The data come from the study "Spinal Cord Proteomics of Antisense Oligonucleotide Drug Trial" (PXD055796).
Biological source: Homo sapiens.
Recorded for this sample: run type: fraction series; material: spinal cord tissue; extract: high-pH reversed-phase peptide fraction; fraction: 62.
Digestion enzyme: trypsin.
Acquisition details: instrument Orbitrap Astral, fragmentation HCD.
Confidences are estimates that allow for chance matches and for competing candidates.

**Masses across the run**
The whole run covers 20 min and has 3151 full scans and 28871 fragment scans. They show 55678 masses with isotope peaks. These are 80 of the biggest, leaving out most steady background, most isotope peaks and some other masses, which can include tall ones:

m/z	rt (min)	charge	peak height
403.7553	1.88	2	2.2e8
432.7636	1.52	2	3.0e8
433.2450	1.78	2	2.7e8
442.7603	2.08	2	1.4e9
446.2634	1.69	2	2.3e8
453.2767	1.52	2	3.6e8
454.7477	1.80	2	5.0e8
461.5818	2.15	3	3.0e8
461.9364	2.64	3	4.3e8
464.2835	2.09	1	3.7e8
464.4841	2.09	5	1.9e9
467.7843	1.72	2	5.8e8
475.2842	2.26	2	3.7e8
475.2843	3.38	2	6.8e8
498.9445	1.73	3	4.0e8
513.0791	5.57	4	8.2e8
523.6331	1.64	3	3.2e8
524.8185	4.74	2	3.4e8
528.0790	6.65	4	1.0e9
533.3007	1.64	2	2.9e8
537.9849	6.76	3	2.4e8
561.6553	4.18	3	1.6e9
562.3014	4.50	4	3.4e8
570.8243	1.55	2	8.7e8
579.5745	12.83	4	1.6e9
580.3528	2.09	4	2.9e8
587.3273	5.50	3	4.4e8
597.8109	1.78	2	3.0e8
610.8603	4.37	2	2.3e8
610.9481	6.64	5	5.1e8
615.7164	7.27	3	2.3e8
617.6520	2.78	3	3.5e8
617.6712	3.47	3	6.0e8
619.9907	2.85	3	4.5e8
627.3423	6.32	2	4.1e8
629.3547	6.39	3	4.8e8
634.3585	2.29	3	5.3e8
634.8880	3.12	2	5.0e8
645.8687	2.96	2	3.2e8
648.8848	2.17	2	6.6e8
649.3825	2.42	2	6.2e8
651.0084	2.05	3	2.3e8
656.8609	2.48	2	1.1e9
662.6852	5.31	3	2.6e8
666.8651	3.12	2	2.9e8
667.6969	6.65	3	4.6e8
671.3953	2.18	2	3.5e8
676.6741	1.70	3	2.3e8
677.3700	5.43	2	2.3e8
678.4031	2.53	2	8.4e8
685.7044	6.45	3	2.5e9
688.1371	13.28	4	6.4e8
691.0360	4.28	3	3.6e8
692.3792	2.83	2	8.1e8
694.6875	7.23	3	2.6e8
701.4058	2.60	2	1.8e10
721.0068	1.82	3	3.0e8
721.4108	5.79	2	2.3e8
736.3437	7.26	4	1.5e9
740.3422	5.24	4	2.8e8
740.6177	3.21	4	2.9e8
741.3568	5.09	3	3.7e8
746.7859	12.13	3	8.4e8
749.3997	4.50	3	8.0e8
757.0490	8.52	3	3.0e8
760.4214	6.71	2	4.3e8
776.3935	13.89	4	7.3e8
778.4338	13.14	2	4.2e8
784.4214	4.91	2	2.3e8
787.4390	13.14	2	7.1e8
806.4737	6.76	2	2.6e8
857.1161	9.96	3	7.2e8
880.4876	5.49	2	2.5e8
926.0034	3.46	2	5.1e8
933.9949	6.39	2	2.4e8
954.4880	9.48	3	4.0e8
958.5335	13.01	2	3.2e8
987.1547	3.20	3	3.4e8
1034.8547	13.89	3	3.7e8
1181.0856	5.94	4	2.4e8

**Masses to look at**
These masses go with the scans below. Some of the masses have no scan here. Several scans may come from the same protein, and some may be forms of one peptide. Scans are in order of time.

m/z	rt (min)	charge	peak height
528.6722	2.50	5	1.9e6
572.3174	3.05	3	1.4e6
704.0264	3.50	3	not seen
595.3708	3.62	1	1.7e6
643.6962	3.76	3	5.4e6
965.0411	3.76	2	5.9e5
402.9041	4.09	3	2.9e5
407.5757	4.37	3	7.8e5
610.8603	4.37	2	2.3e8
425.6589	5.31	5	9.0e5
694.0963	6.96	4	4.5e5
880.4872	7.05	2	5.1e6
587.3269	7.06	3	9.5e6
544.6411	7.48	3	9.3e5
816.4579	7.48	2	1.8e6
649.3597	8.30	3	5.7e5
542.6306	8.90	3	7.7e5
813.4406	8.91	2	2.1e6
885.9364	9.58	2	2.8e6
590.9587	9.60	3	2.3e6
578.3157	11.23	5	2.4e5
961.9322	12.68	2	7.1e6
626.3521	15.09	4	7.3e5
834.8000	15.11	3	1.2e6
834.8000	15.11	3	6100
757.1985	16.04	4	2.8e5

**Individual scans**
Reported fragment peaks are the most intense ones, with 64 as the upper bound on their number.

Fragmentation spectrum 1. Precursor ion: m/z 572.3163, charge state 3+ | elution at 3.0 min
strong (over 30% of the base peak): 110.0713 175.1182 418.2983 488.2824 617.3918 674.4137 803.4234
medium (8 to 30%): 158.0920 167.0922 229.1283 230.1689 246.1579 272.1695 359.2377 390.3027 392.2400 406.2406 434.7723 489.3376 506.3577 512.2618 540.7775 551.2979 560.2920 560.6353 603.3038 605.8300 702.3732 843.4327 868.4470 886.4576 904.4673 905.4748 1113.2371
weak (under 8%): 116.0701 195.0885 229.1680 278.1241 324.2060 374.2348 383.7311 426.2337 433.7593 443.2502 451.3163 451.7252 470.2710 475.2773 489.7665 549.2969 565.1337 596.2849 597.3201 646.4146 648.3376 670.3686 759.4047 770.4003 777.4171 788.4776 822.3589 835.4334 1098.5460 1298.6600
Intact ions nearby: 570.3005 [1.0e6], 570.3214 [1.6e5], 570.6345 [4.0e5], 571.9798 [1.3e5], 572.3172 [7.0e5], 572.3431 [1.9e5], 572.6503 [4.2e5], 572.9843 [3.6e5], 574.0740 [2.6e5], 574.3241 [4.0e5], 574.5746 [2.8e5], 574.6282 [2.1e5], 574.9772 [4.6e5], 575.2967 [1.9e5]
Fragment ions:
  110.0713 imm. H
  175.1182 y1+
  674.4137 b4+
  803.4234 y7+
  488.2824 y4+
  617.3918 b3+
  418.2983 b1+
  905.4748 y8+ iso1
  167.0922 int(GH-CO)
  904.4673 y8+
  406.2406 b5++
  158.0920 y1-NH3+
  512.2618 y9-H2O++
  540.7775 y10-H2O++
  229.1283 y2-NH3+
  702.3732 y6+
  489.3376 b2+
  359.2377 y3+
  390.3027 a1+
  605.8300 b9-NH3++
  603.3038 y5+
  886.4576 y8-H2O+
  246.1579 y2+
  195.0885 int(GH)
  646.4146 a4+
  1098.5460 y10+
  470.2710 y4-H2O+
Proposed sequence: [TMTpro]-LAQGHTTVDELAR, near certain
Source protein: Plectin (PLEC, Q15149)

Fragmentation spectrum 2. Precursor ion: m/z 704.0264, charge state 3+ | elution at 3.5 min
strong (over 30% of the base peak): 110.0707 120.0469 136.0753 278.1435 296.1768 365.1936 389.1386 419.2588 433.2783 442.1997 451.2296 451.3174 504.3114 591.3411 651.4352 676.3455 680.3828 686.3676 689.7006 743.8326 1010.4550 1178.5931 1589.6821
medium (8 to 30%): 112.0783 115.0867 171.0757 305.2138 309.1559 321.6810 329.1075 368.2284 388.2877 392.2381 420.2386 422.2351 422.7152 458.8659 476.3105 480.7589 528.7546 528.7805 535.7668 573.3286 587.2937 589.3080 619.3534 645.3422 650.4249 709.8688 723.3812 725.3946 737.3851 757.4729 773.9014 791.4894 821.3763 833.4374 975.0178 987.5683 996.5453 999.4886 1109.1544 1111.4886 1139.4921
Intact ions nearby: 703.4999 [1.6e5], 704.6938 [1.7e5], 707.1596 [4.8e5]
Fragment ions:
  136.0753 imm. Y
  651.4352 y3+
  451.3174 y1+
  1010.4550 b7+
  433.2783 b1+
  504.3114 b2+
  591.3411 b3+
  1139.4921 b8+
  305.2138 cleaved tag
  821.3763 b5-NH3+
  476.3105 a2+
  573.3286 b3-H2O+
Proposed sequence: [TMTpro]-QASC[Carbamidomethyl]SGDEYRSLK[TMTpro] isolated at M+1, very likely
Source protein: Phosphoacetylglucosamine mutase (PGM3, O95394)

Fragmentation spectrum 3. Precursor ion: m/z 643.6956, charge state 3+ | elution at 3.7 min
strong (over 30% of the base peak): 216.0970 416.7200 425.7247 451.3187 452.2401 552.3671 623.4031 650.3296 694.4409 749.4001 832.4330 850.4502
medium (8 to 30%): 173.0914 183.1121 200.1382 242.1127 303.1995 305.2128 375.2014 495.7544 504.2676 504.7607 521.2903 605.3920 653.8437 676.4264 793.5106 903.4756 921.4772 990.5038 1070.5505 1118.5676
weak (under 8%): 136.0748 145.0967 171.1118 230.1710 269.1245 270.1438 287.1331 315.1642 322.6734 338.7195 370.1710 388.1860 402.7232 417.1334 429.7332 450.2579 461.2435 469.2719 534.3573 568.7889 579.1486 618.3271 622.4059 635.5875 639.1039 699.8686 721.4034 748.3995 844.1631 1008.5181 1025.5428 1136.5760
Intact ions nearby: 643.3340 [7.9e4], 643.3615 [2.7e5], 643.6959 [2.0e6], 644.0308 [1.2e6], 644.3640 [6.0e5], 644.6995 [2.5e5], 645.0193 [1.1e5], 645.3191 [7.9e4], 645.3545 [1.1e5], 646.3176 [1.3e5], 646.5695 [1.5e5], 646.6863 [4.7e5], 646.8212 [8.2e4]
Fragment ions:
  650.3296 b3+
  552.3671 y2+
  749.4001 b4+
  694.4409 y4+
  623.4031 y3+
  451.3187 y1+
  850.4502 b5+
  832.4330 b5-H2O+
  216.0970 int(SQ)
  676.4264 y4-H2O+
  305.2128 cleaved tag
  793.5106 y5+
  605.3920 y3-H2O+
  303.1995 y3-H2O++
  921.4772 b6+
  173.0914 int(TA)
  990.5038 b7-H2O+
  1118.5676 b8-H2O+
  521.2903 b2+
  903.4756 b6-H2O+
  534.3573 y2-H2O+
  1136.5760 b8+
  1008.5181 b7+
  145.0967 int(TA-CO)
  315.1642 int(SQV)
  171.1118 int(VA)
  338.7195 y4-H2O++
  287.1331 int(ASQ)
  269.1245 int(ASQ-H2O)
  721.4034 a4+
Proposed sequence: [TMTpro]-SEEVTASQVAATK[TMTpro], near certain
Source protein: Plectin (PLEC, Q15149)

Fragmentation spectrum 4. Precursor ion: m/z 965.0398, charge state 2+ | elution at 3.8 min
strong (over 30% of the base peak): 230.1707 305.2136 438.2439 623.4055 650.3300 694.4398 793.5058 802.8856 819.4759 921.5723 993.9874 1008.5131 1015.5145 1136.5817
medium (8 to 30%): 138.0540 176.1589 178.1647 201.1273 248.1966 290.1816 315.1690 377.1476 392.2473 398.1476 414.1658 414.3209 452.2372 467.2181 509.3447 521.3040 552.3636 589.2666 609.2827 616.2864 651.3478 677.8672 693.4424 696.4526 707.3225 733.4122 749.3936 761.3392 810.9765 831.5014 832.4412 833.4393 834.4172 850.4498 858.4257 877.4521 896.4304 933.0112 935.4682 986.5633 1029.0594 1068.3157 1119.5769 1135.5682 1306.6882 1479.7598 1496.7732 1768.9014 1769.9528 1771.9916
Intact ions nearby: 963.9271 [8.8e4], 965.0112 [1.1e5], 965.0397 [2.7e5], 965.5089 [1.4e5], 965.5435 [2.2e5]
The same neutral mass as scan 3, in a different charge state and at about the same time. The peaks in common include that scan's b4+, b5+, b7+, b8+, y2+, y3+, y4+ and y5+.
Fragment ions:
  650.3300 b3+
  623.4055 y3+
  305.2136 cleaved tag
  694.4398 y4+
  1008.5131 b7+
  793.5058 y5+
  921.5723 y6+
  1136.5817 b8+
  392.2473 b1+
  552.3636 y2+
  850.4498 b5+
  1306.6882 b10+
  749.3936 b4+
  832.4412 b5-H2O+
Proposed sequence: [TMTpro]-SEEVTASQVAATK[TMTpro], near certain
Source protein: Plectin (PLEC, Q15149)

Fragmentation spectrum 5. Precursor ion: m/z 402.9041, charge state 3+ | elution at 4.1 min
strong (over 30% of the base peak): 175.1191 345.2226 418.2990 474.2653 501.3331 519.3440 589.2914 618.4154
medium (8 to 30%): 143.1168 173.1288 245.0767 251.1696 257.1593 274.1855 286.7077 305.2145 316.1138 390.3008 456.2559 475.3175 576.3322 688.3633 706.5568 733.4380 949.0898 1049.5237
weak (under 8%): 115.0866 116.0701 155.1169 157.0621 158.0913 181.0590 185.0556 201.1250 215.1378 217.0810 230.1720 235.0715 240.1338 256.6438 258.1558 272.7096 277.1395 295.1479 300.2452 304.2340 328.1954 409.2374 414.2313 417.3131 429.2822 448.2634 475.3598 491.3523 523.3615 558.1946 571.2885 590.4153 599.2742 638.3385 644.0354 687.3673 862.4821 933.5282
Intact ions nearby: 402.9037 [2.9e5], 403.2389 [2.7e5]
Fragment ions:
  589.2914 y5+
  519.3440 b2+
  418.2990 b1+
  345.2226 y3+
  175.1191 y1+
  474.2653 y4+
  618.4154 b3+
  501.3331 b2-H2O+
  305.2145 cleaved tag
  688.3633 y6+
  733.4380 b4+
  316.1138 int(DEA)
  456.2559 y4-H2O+
  245.0767 int(DE)
  390.3008 a1+
  257.1593 y2-NH3+
  274.1855 y2+
  571.2885 y5-H2O+
  217.0810 int(DE-CO)
  328.1954 y3-NH3+
  862.4821 b5+
  491.3523 a2+
  158.0913 y1-NH3+
  933.5282 b6+
  295.1479 y5++
  590.4153 a3+
Proposed sequence: [TMTpro]-LTVDEAVR, near certain
Source protein: Plectin (PLEC, Q15149)

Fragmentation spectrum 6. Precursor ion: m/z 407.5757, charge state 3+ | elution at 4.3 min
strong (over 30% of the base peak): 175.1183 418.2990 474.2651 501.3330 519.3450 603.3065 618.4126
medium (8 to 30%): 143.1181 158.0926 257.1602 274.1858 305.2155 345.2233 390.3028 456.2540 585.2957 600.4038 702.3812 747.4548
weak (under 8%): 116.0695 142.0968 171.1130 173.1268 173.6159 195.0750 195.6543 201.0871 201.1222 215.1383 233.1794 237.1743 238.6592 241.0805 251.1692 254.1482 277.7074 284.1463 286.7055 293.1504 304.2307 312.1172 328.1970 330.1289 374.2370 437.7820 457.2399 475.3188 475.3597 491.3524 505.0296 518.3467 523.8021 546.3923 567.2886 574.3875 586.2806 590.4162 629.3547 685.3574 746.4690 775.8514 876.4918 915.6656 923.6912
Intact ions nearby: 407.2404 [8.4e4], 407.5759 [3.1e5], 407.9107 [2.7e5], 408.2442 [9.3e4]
Fragment ions:
  603.3065 y5+
  519.3450 b2+
  474.2651 y4+
  501.3330 b2-H2O+
  618.4126 b3+
  418.2990 b1+
  175.1183 y1+
  345.2233 y3+
  305.2155 cleaved tag
  585.2957 y5-H2O+
  274.1858 y2+
  747.4548 b4+
  390.3028 a1+
  600.4038 b3-H2O+
  702.3812 y6+
  456.2540 y4-H2O+
  143.1181 int(AV-CO)
  158.0926 y1-NH3+
  257.1602 y2-NH3+
  330.1289 int(EEA)
  171.1130 int(AV)
  491.3524 a2+
  328.1970 y3-NH3+
  201.0871 int(EA)
  173.1268 int(TV-CO)
  201.1222 int(TV)
  590.4162 a3+
  293.1504 y5-H2O++
  312.1172 int(EEA-H2O)
  457.2399 y4-NH3+
  876.4918 b5+
  586.2806 y5-NH3+
Proposed sequence: [TMTpro]-LTVEEAVR, near certain
Source protein: Plectin (PLEC, Q15149) (or a close relative)

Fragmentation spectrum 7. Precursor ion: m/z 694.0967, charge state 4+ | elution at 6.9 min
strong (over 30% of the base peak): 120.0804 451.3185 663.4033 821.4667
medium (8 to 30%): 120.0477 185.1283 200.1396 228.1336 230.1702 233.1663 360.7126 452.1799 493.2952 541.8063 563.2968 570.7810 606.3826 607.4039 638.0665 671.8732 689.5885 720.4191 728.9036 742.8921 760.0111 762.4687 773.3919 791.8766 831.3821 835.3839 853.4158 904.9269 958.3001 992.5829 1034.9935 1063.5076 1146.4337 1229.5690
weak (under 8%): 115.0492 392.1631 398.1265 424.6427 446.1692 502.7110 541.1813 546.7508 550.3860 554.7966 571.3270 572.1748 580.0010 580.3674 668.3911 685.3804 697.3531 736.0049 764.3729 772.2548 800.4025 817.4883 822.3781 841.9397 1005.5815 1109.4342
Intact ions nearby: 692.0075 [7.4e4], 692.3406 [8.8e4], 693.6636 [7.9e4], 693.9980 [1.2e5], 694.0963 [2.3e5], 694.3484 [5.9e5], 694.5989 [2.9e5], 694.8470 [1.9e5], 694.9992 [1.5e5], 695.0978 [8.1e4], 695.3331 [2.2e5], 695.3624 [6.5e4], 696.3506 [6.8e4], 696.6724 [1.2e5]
Fragment ions:
  451.3185 y1+
  663.4033 b4+
  762.4687 b5+
  742.8921 b12-H3PO4++
  1063.5076 b18-H3PO4++
  607.4039 y3+
  904.9269 b14++
  493.2952 b2+
  1034.9935 b17-H3PO4++
  791.8766 b12++
  606.3826 b3+
  689.5885 prec-H2O++++
  992.5829 b7+
  550.3860 y2+
Proposed sequence: [TMTpro]-STIGVMVT[Phospho]ASHNPEEDNGVK[TMTpro], toss-up or [TMTpro]-STIGVMVTAS[Phospho]HNPEEDNGVK[TMTpro], toss-up
Source protein: Phosphoacetylglucosamine mutase (PGM3, O95394)

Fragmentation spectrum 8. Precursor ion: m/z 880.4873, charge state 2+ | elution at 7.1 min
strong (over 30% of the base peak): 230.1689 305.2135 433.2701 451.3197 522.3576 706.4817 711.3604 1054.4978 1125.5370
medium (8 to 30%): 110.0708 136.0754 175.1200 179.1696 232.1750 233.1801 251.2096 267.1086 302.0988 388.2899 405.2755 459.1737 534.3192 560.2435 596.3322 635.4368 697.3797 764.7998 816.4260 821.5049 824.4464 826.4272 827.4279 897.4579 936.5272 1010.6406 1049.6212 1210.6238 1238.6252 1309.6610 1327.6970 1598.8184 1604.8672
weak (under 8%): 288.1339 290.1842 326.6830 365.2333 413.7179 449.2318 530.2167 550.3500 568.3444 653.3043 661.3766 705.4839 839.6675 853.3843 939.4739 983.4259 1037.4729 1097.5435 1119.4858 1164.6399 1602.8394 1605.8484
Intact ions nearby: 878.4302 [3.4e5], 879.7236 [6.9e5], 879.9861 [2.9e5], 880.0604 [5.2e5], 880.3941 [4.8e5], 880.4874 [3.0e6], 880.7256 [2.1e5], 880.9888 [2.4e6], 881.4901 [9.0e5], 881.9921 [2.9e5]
Fragment ions:
  711.3604 b3+
  522.3576 y2+
  433.2701 b1+
  451.3197 y1+
  1054.4978 b6+
  706.4817 y4+
  1125.5370 b7+
  305.2135 cleaved tag
  596.3322 b2+
  405.2755 a1+
  136.0754 imm. Y
  1210.6238 a8+
  1049.6212 y7+
  824.4464 b4+
  1309.6610 b9+
  1238.6252 b8+
  1327.6970 y9+
  821.5049 y5+
  635.4368 y3+
  459.1737 int(DIDD)
  936.5272 y6+
  302.0988 int(DDA)
  1164.6399 y8+
  1037.4729 b6-NH3+
  1097.5435 a7+
  568.3444 a2+
  939.4739 b5+
Proposed sequence: [TMTpro]-QYDIDDAIAK[TMTpro], near certain
Source protein: Plectin (PLEC, Q15149)
Probable second peptide in the scan: [TMTpro]-TQYEAMASSNMHEAEEWYR (3+, m/z 879.72): y1+ 175.1200, b2+ 534.3192, y4+ 653.3043, b3+ 697.3797, b4+ 826.4272, y6+ 853.3843, b5+ 897.4579, y8+ 1119.4858

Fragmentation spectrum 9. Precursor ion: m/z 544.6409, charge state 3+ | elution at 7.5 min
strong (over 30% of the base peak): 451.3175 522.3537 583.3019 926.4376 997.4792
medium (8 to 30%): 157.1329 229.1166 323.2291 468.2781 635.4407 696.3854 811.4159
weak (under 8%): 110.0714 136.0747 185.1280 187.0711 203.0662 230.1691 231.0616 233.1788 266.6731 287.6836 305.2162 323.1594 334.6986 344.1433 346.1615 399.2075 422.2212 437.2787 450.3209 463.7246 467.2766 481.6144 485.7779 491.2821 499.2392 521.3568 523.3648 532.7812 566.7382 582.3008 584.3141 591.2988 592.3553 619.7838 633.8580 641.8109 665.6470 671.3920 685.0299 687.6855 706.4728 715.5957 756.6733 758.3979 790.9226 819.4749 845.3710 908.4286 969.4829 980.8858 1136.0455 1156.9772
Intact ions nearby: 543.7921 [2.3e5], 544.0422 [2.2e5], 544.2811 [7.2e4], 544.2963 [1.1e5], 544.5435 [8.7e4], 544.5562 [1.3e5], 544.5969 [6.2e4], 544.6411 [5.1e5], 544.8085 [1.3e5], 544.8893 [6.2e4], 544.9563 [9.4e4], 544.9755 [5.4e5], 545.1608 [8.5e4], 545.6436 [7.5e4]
Relative to scan 8, the neutral mass is about 128.06 Da lighter. Recurring here: that scan's y1+, y2+, y3+ and y4+. Shifted by that mass: scan 8's b2+ to 468.2781 (b1+ here), b3+ to 583.3019 (b2+ here), b4+ to 696.3854 (b3+ here), b5+ to 811.4159 (b4+ here), b6+ to 926.4376 (b5+ here).
Fragment ions:
  522.3537 y2+
  926.4376 b5+
  583.3019 b2+
  451.3175 y1+
  997.4792 b6+
  468.2781 b1+
  696.3854 b3+
  157.1329 int(AI-CO)
  229.1166 int(DI)
  811.4159 b4+
  635.4407 y3+
  136.0747 imm. Y
  231.0616 int(DD)
  908.4286 b5-H2O+
  706.4728 y4+
  203.0662 int(DD-CO)
  185.1280 int(AI)
  969.4829 a6+
  344.1433 int(DID)
  187.0711 int(DA)
Proposed sequence: [TMTpro]-YDIDDAIAK[TMTpro], near certain
Source protein: Plectin (PLEC, Q15149)

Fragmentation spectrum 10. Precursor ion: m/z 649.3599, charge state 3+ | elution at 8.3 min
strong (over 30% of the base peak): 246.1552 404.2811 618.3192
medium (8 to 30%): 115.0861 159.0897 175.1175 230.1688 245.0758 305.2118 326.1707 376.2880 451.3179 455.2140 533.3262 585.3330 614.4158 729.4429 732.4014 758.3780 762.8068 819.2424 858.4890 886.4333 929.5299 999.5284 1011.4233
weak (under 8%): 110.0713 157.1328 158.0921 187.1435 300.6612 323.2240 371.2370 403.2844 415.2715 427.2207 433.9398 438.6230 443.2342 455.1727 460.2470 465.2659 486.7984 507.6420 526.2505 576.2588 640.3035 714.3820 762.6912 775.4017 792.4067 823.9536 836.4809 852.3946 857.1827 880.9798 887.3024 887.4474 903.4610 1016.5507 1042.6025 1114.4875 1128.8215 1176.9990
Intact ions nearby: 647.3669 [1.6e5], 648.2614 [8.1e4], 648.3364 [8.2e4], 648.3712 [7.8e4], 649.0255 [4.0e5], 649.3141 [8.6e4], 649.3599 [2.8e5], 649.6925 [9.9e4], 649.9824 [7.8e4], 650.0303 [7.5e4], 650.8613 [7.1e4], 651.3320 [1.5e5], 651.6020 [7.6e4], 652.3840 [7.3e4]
Fragment ions:
  404.2811 b1+
  246.1552 y2+
  618.3192 y6+
  326.1707 int(PLD)
  858.4890 b5+
  929.5299 b6+
  729.4429 b4+
  999.5284 y9-NH3+
  614.4158 b3+
  245.0758 int(DE)
  305.2118 cleaved tag
  886.4333 y8-NH3+
  175.1175 y1+
  455.2140 int(PLDE)
  376.2880 a1+
  903.4610 y8+
  1042.6025 b7+
  300.6612 y6-H2O++
  158.0921 y1-NH3+
  460.2470 y4+
  526.2505 int(PLDEA)
  443.2342 y8-H2O++
  1016.5507 y9+
Proposed sequence: [TMTpro]-VPLDEALQ[Deamidated]RGTVDAR isolated at M+1, very likely
Source protein: Plectin (PLEC, Q15149)

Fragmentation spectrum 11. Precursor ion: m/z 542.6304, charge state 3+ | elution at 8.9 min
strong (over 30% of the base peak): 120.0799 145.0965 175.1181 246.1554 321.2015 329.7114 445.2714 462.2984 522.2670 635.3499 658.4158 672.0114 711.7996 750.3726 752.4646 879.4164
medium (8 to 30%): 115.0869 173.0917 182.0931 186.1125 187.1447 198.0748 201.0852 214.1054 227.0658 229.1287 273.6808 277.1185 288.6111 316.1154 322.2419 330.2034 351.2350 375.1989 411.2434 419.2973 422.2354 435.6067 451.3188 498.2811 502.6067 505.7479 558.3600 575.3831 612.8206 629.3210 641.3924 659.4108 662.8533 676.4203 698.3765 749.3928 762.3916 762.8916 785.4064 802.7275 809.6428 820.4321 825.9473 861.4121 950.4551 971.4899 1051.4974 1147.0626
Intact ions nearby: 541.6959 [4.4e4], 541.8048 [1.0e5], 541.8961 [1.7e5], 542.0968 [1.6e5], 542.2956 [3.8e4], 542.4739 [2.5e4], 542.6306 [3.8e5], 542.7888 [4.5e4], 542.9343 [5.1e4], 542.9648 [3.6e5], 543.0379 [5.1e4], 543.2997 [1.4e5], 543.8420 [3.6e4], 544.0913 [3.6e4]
Fragment ions:
  522.2670 y4+
  635.3499 y5+
  462.2984 b1+
  750.3726 y6+
  246.1554 y2+
  120.0799 imm. F
  879.4164 y7+
  329.7114 b3-H2O++
  175.1181 y1+
  145.0965 int(TA-CO)
  658.4158 b3-H2O+
  330.2034 b3-NH3++
  375.1989 y3+
  950.4551 y8+
  861.4121 y7-H2O+
  201.0852 int(AE)
  676.4203 b3+
  229.1287 y2-NH3+
  1051.4974 y9+
  659.4108 b3-NH3+
  558.3600 b2-NH3+
  575.3831 b2+
  173.0917 int(TA)
  277.1185 int(FE)
  316.1154 int(AED)
Proposed sequence: [TMTpro]-R[Deamidated]LTAEDLFEAR, very likely
Source protein: Plectin (PLEC, Q15149)

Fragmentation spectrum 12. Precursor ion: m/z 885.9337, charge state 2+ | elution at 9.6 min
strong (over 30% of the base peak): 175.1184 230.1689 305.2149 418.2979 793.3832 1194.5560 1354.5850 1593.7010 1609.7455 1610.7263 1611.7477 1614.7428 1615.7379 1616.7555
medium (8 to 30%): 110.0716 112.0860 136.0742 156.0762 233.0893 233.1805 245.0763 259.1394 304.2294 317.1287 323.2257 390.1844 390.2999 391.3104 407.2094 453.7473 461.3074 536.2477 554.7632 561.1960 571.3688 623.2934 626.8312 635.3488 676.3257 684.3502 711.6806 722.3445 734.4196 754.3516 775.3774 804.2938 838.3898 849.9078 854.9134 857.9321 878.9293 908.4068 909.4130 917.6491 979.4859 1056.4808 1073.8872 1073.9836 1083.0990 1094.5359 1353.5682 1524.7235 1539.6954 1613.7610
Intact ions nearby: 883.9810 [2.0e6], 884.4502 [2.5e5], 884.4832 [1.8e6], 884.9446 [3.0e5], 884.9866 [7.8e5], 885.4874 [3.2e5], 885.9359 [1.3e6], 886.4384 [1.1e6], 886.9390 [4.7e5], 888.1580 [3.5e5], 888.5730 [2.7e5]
Fragment ions:
  793.3832 y7+
  418.2979 b1+
  305.2149 cleaved tag
  175.1184 y1+
  390.2999 a1+
  734.4196 b4+
  1353.5682 y12+
  635.3488 b3+
  259.1394 y2-NH3+
  909.4130 y8+ iso1
  623.2934 y5+
  407.2094 y3+
  908.4068 y8+
  390.1844 y3-NH3+
  722.3445 y6+
  775.3774 y7-H2O+
  112.0860 imm. R-NH3
  317.1287 int(C[Carbamidomethyl]GV)
  536.2477 y4+
Proposed sequence: [TMTpro]-IC[Carbamidomethyl]GVEDAVSEMTR, near certain
Source protein: Phosphoserine phosphatase (PSPH, P78330)

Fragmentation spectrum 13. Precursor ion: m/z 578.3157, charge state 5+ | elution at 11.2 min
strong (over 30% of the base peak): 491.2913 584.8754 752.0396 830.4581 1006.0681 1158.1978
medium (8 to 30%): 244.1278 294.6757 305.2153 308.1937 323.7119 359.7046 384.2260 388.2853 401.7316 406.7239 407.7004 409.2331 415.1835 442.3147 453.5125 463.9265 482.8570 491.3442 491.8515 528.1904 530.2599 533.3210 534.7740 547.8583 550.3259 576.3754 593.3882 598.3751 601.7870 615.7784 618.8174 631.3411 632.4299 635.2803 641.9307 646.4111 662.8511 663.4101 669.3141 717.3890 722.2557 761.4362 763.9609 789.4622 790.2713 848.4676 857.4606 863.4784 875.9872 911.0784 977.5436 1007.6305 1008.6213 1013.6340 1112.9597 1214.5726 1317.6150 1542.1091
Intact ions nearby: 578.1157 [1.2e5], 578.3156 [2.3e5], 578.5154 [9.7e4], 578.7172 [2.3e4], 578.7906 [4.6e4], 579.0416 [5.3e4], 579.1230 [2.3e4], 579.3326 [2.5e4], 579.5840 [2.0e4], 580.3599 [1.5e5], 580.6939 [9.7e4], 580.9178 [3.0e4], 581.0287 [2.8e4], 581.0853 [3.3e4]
Fragment ions:
  491.2913 b1+
  584.8754 y5++
  717.3890 b3+
  442.3147 y2++
  305.2153 cleaved tag
  491.8515 y3++
  632.4299 y6-H2O++
  415.1835 int(EDLG)
  576.3754 y5-NH3++
  547.8583 y4-NH3++
Proposed sequence: [TMTpro]-WPEVDDDSIEDLGEVK[TMTpro]K[TMTpro] isolated at M+1, toss-up
Source protein: Density-regulated protein (DENR, O43583), if the peptide is right

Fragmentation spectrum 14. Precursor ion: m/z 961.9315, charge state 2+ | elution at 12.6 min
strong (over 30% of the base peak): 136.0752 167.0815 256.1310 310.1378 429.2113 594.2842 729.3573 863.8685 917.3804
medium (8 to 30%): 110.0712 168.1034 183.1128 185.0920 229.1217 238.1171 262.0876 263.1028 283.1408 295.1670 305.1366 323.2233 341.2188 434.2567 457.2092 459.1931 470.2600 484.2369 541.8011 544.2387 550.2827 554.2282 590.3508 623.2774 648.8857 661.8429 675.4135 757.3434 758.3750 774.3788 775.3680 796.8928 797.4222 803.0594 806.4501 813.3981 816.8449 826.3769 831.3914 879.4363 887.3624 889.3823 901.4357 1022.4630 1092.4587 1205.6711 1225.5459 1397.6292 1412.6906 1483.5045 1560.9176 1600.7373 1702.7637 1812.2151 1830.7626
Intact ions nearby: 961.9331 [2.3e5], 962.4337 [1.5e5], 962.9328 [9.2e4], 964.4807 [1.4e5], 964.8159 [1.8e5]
Fragment ions:
  310.1378 int(PPD)
  917.3804 b4+
  729.3573 a3+
  594.2842 b2+
  136.0752 imm. Y
  457.2092 int(PPDF)
  889.3823 a4+
  544.2387 int(PDFPS)
  757.3434 b3+
  550.2827 y5+
  434.2567 b1+
  295.1670 y2+
Proposed sequence: [TMTpro]-EC[Carbamidomethyl]YC[Carbamidomethyl]PPDFPSALY, near certain
Source protein: Prolargin (PRELP, P51888)

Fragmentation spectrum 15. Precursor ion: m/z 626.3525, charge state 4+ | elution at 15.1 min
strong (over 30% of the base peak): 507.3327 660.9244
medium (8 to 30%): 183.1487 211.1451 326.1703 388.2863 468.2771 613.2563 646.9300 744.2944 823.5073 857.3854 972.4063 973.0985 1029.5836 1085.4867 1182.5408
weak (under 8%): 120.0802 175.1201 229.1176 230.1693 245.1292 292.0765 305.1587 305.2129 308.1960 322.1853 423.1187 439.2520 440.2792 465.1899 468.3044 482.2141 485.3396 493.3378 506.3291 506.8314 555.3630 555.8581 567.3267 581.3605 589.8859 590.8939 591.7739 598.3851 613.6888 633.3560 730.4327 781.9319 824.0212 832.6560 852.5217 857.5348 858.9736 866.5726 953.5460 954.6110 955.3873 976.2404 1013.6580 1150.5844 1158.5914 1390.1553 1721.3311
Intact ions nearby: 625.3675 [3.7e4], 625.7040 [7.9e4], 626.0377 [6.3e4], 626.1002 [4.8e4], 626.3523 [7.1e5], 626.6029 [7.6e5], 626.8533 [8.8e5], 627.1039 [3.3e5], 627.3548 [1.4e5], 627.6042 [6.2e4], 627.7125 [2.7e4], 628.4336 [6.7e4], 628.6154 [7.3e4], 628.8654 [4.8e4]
Fragment ions:
  507.3327 b3++
  660.9244 b6++
  744.2944 y5+
  972.4063 y7+
  1182.5408 y9+
  613.2563 y4+
  326.1703 int(PLD)
  183.1487 int(PI-CO)
  857.3854 y6+
  468.2771 b1+
  1085.4867 y8+
  823.5073 b9++
  211.1451 int(PI)
  482.2141 y3+
  305.2129 cleaved tag
  308.1960 int(PPI)
  581.3605 b2+
  555.8581 b4++
  591.7739 y9++
  439.2520 int(IPLD)
  175.1201 y1+
  229.1176 int(LD)
  1013.6580 b3+
  120.0802 imm. F
  465.1899 y3-NH3+
  440.2792 a1+
  305.1587 y2-NH3+
  322.1853 y2+
  245.1292 int(LM)
  292.0765 int(MC[Carbamidomethyl])
  423.1187 int(MMC[Carbamidomethyl])
  633.3560 int(PPIPLD)
Proposed sequence: [TMTpro]-YLK[TMTpro]PPIPLDLMMC[Carbamidomethyl]FR, near certain
Source protein: Prolargin (PRELP, P51888)

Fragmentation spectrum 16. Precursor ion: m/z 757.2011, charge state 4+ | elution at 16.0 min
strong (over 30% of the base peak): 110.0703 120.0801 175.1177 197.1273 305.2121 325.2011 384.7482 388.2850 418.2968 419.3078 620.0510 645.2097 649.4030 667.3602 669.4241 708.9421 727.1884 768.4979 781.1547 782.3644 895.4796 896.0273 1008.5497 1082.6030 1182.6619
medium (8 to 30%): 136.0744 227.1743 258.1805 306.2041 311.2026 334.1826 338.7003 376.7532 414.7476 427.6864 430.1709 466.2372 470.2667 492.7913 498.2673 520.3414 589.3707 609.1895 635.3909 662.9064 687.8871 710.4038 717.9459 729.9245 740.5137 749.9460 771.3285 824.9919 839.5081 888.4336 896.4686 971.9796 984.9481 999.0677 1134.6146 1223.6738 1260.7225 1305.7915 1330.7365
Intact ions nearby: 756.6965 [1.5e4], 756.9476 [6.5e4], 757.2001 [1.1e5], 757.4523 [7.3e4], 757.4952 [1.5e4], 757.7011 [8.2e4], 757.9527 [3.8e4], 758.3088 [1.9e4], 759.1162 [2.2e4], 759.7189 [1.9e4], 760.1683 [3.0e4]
Fragment ions:
  418.2968 b1+
  667.3602 y5+
  1008.5497 y8+
  120.0801 imm. F
  708.9421 b8-H2O++
  305.2121 cleaved tag
  669.4241 b4+
  768.4979 b5+
  895.4796 y7+
  110.0703 imm. H
  896.0273 b11++
  175.1177 y1+
  498.2673 int(PPGVF)
  1330.7365 y11-H2O+
  717.9459 b8++
  334.1826 y5++
Proposed sequence: [TMTpro]-IPPGVFSK[TMTpro]LENLLLLDLQHNR isolated at M+1, very likely
Source protein: Prolargin (PRELP, P51888)

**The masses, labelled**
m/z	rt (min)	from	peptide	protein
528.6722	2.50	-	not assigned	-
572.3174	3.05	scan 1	[TMTpro]-LAQGHTTVDELAR	PLEC
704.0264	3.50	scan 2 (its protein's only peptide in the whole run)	[TMTpro]-QASC[Carbamidomethyl]SGDEYRSLK[TMTpro] isolated at M+1	PGM3 (rests on one peptide)
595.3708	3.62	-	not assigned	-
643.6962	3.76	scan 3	[TMTpro]-SEEVTASQVAATK[TMTpro]	PLEC
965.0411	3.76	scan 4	[TMTpro]-SEEVTASQVAATK[TMTpro]	PLEC
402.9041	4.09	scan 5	[TMTpro]-LTVDEAVR	PLEC
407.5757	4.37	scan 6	[TMTpro]-LTVEEAVR	PLEC (or a close relative)
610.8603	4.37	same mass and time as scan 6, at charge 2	[TMTpro]-LTVEEAVR	PLEC (or a close relative)
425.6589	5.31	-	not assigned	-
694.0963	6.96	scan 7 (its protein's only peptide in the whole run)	[TMTpro]-STIGVMVT[Phospho]ASHNPEEDNGVK[TMTpro] (site uncertain)	PGM3 (rests on one peptide)
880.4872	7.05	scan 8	[TMTpro]-QYDIDDAIAK[TMTpro]	PLEC
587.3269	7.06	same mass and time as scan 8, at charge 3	[TMTpro]-QYDIDDAIAK[TMTpro]	PLEC
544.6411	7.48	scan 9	[TMTpro]-YDIDDAIAK[TMTpro]	PLEC
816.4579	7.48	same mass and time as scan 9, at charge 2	[TMTpro]-YDIDDAIAK[TMTpro]	PLEC
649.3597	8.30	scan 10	[TMTpro]-VPLDEALQ[Deamidated]RGTVDAR isolated at M+1	PLEC
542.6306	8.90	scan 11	[TMTpro]-R[Deamidated]LTAEDLFEAR	PLEC
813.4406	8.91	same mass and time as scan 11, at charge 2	[TMTpro]-R[Deamidated]LTAEDLFEAR	PLEC
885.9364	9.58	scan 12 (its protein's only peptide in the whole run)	[TMTpro]-IC[Carbamidomethyl]GVEDAVSEMTR	PSPH (rests on one peptide)
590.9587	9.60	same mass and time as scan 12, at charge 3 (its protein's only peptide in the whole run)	[TMTpro]-IC[Carbamidomethyl]GVEDAVSEMTR	PSPH (rests on one peptide)
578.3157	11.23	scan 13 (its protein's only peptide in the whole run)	[TMTpro]-WPEVDDDSIEDLGEVK[TMTpro]K[TMTpro] isolated at M+1 (uncertain)	DENR, if the peptide is right (rests on one peptide)
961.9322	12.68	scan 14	[TMTpro]-EC[Carbamidomethyl]YC[Carbamidomethyl]PPDFPSALY	PRELP
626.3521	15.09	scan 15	[TMTpro]-YLK[TMTpro]PPIPLDLMMC[Carbamidomethyl]FR	PRELP
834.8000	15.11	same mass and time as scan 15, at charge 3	[TMTpro]-YLK[TMTpro]PPIPLDLMMC[Carbamidomethyl]FR	PRELP
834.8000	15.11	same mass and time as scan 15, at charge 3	[TMTpro]-YLK[TMTpro]PPIPLDLMMC[Carbamidomethyl]FR	PRELP
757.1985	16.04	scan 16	[TMTpro]-IPPGVFSK[TMTpro]LENLLLLDLQHNR isolated at M+1	PRELP

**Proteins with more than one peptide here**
- Scans 1, 3, 4, 5, 6, 8, 9, 10 and 11: 8 peptides of Plectin (PLEC, Q15149). These scans cover residues 2749-2761, 2809-2821, 3213-3220, 3783-3793, 4122-4129, 4339-4348 and 4543-4557 of its 4684 residues. 1 of the peptides could also come from a close relative.
- Scans 2 and 7: 2 peptides of Phosphoacetylglucosamine mutase (PGM3, O95394). These scans cover residues 55-74 and 197-209 of its 542 residues.
- Scans 14, 15 and 16: 3 peptides of Prolargin (PRELP, P51888). These scans cover residues 76-88, 186-206 and 361-375 of its 382 residues.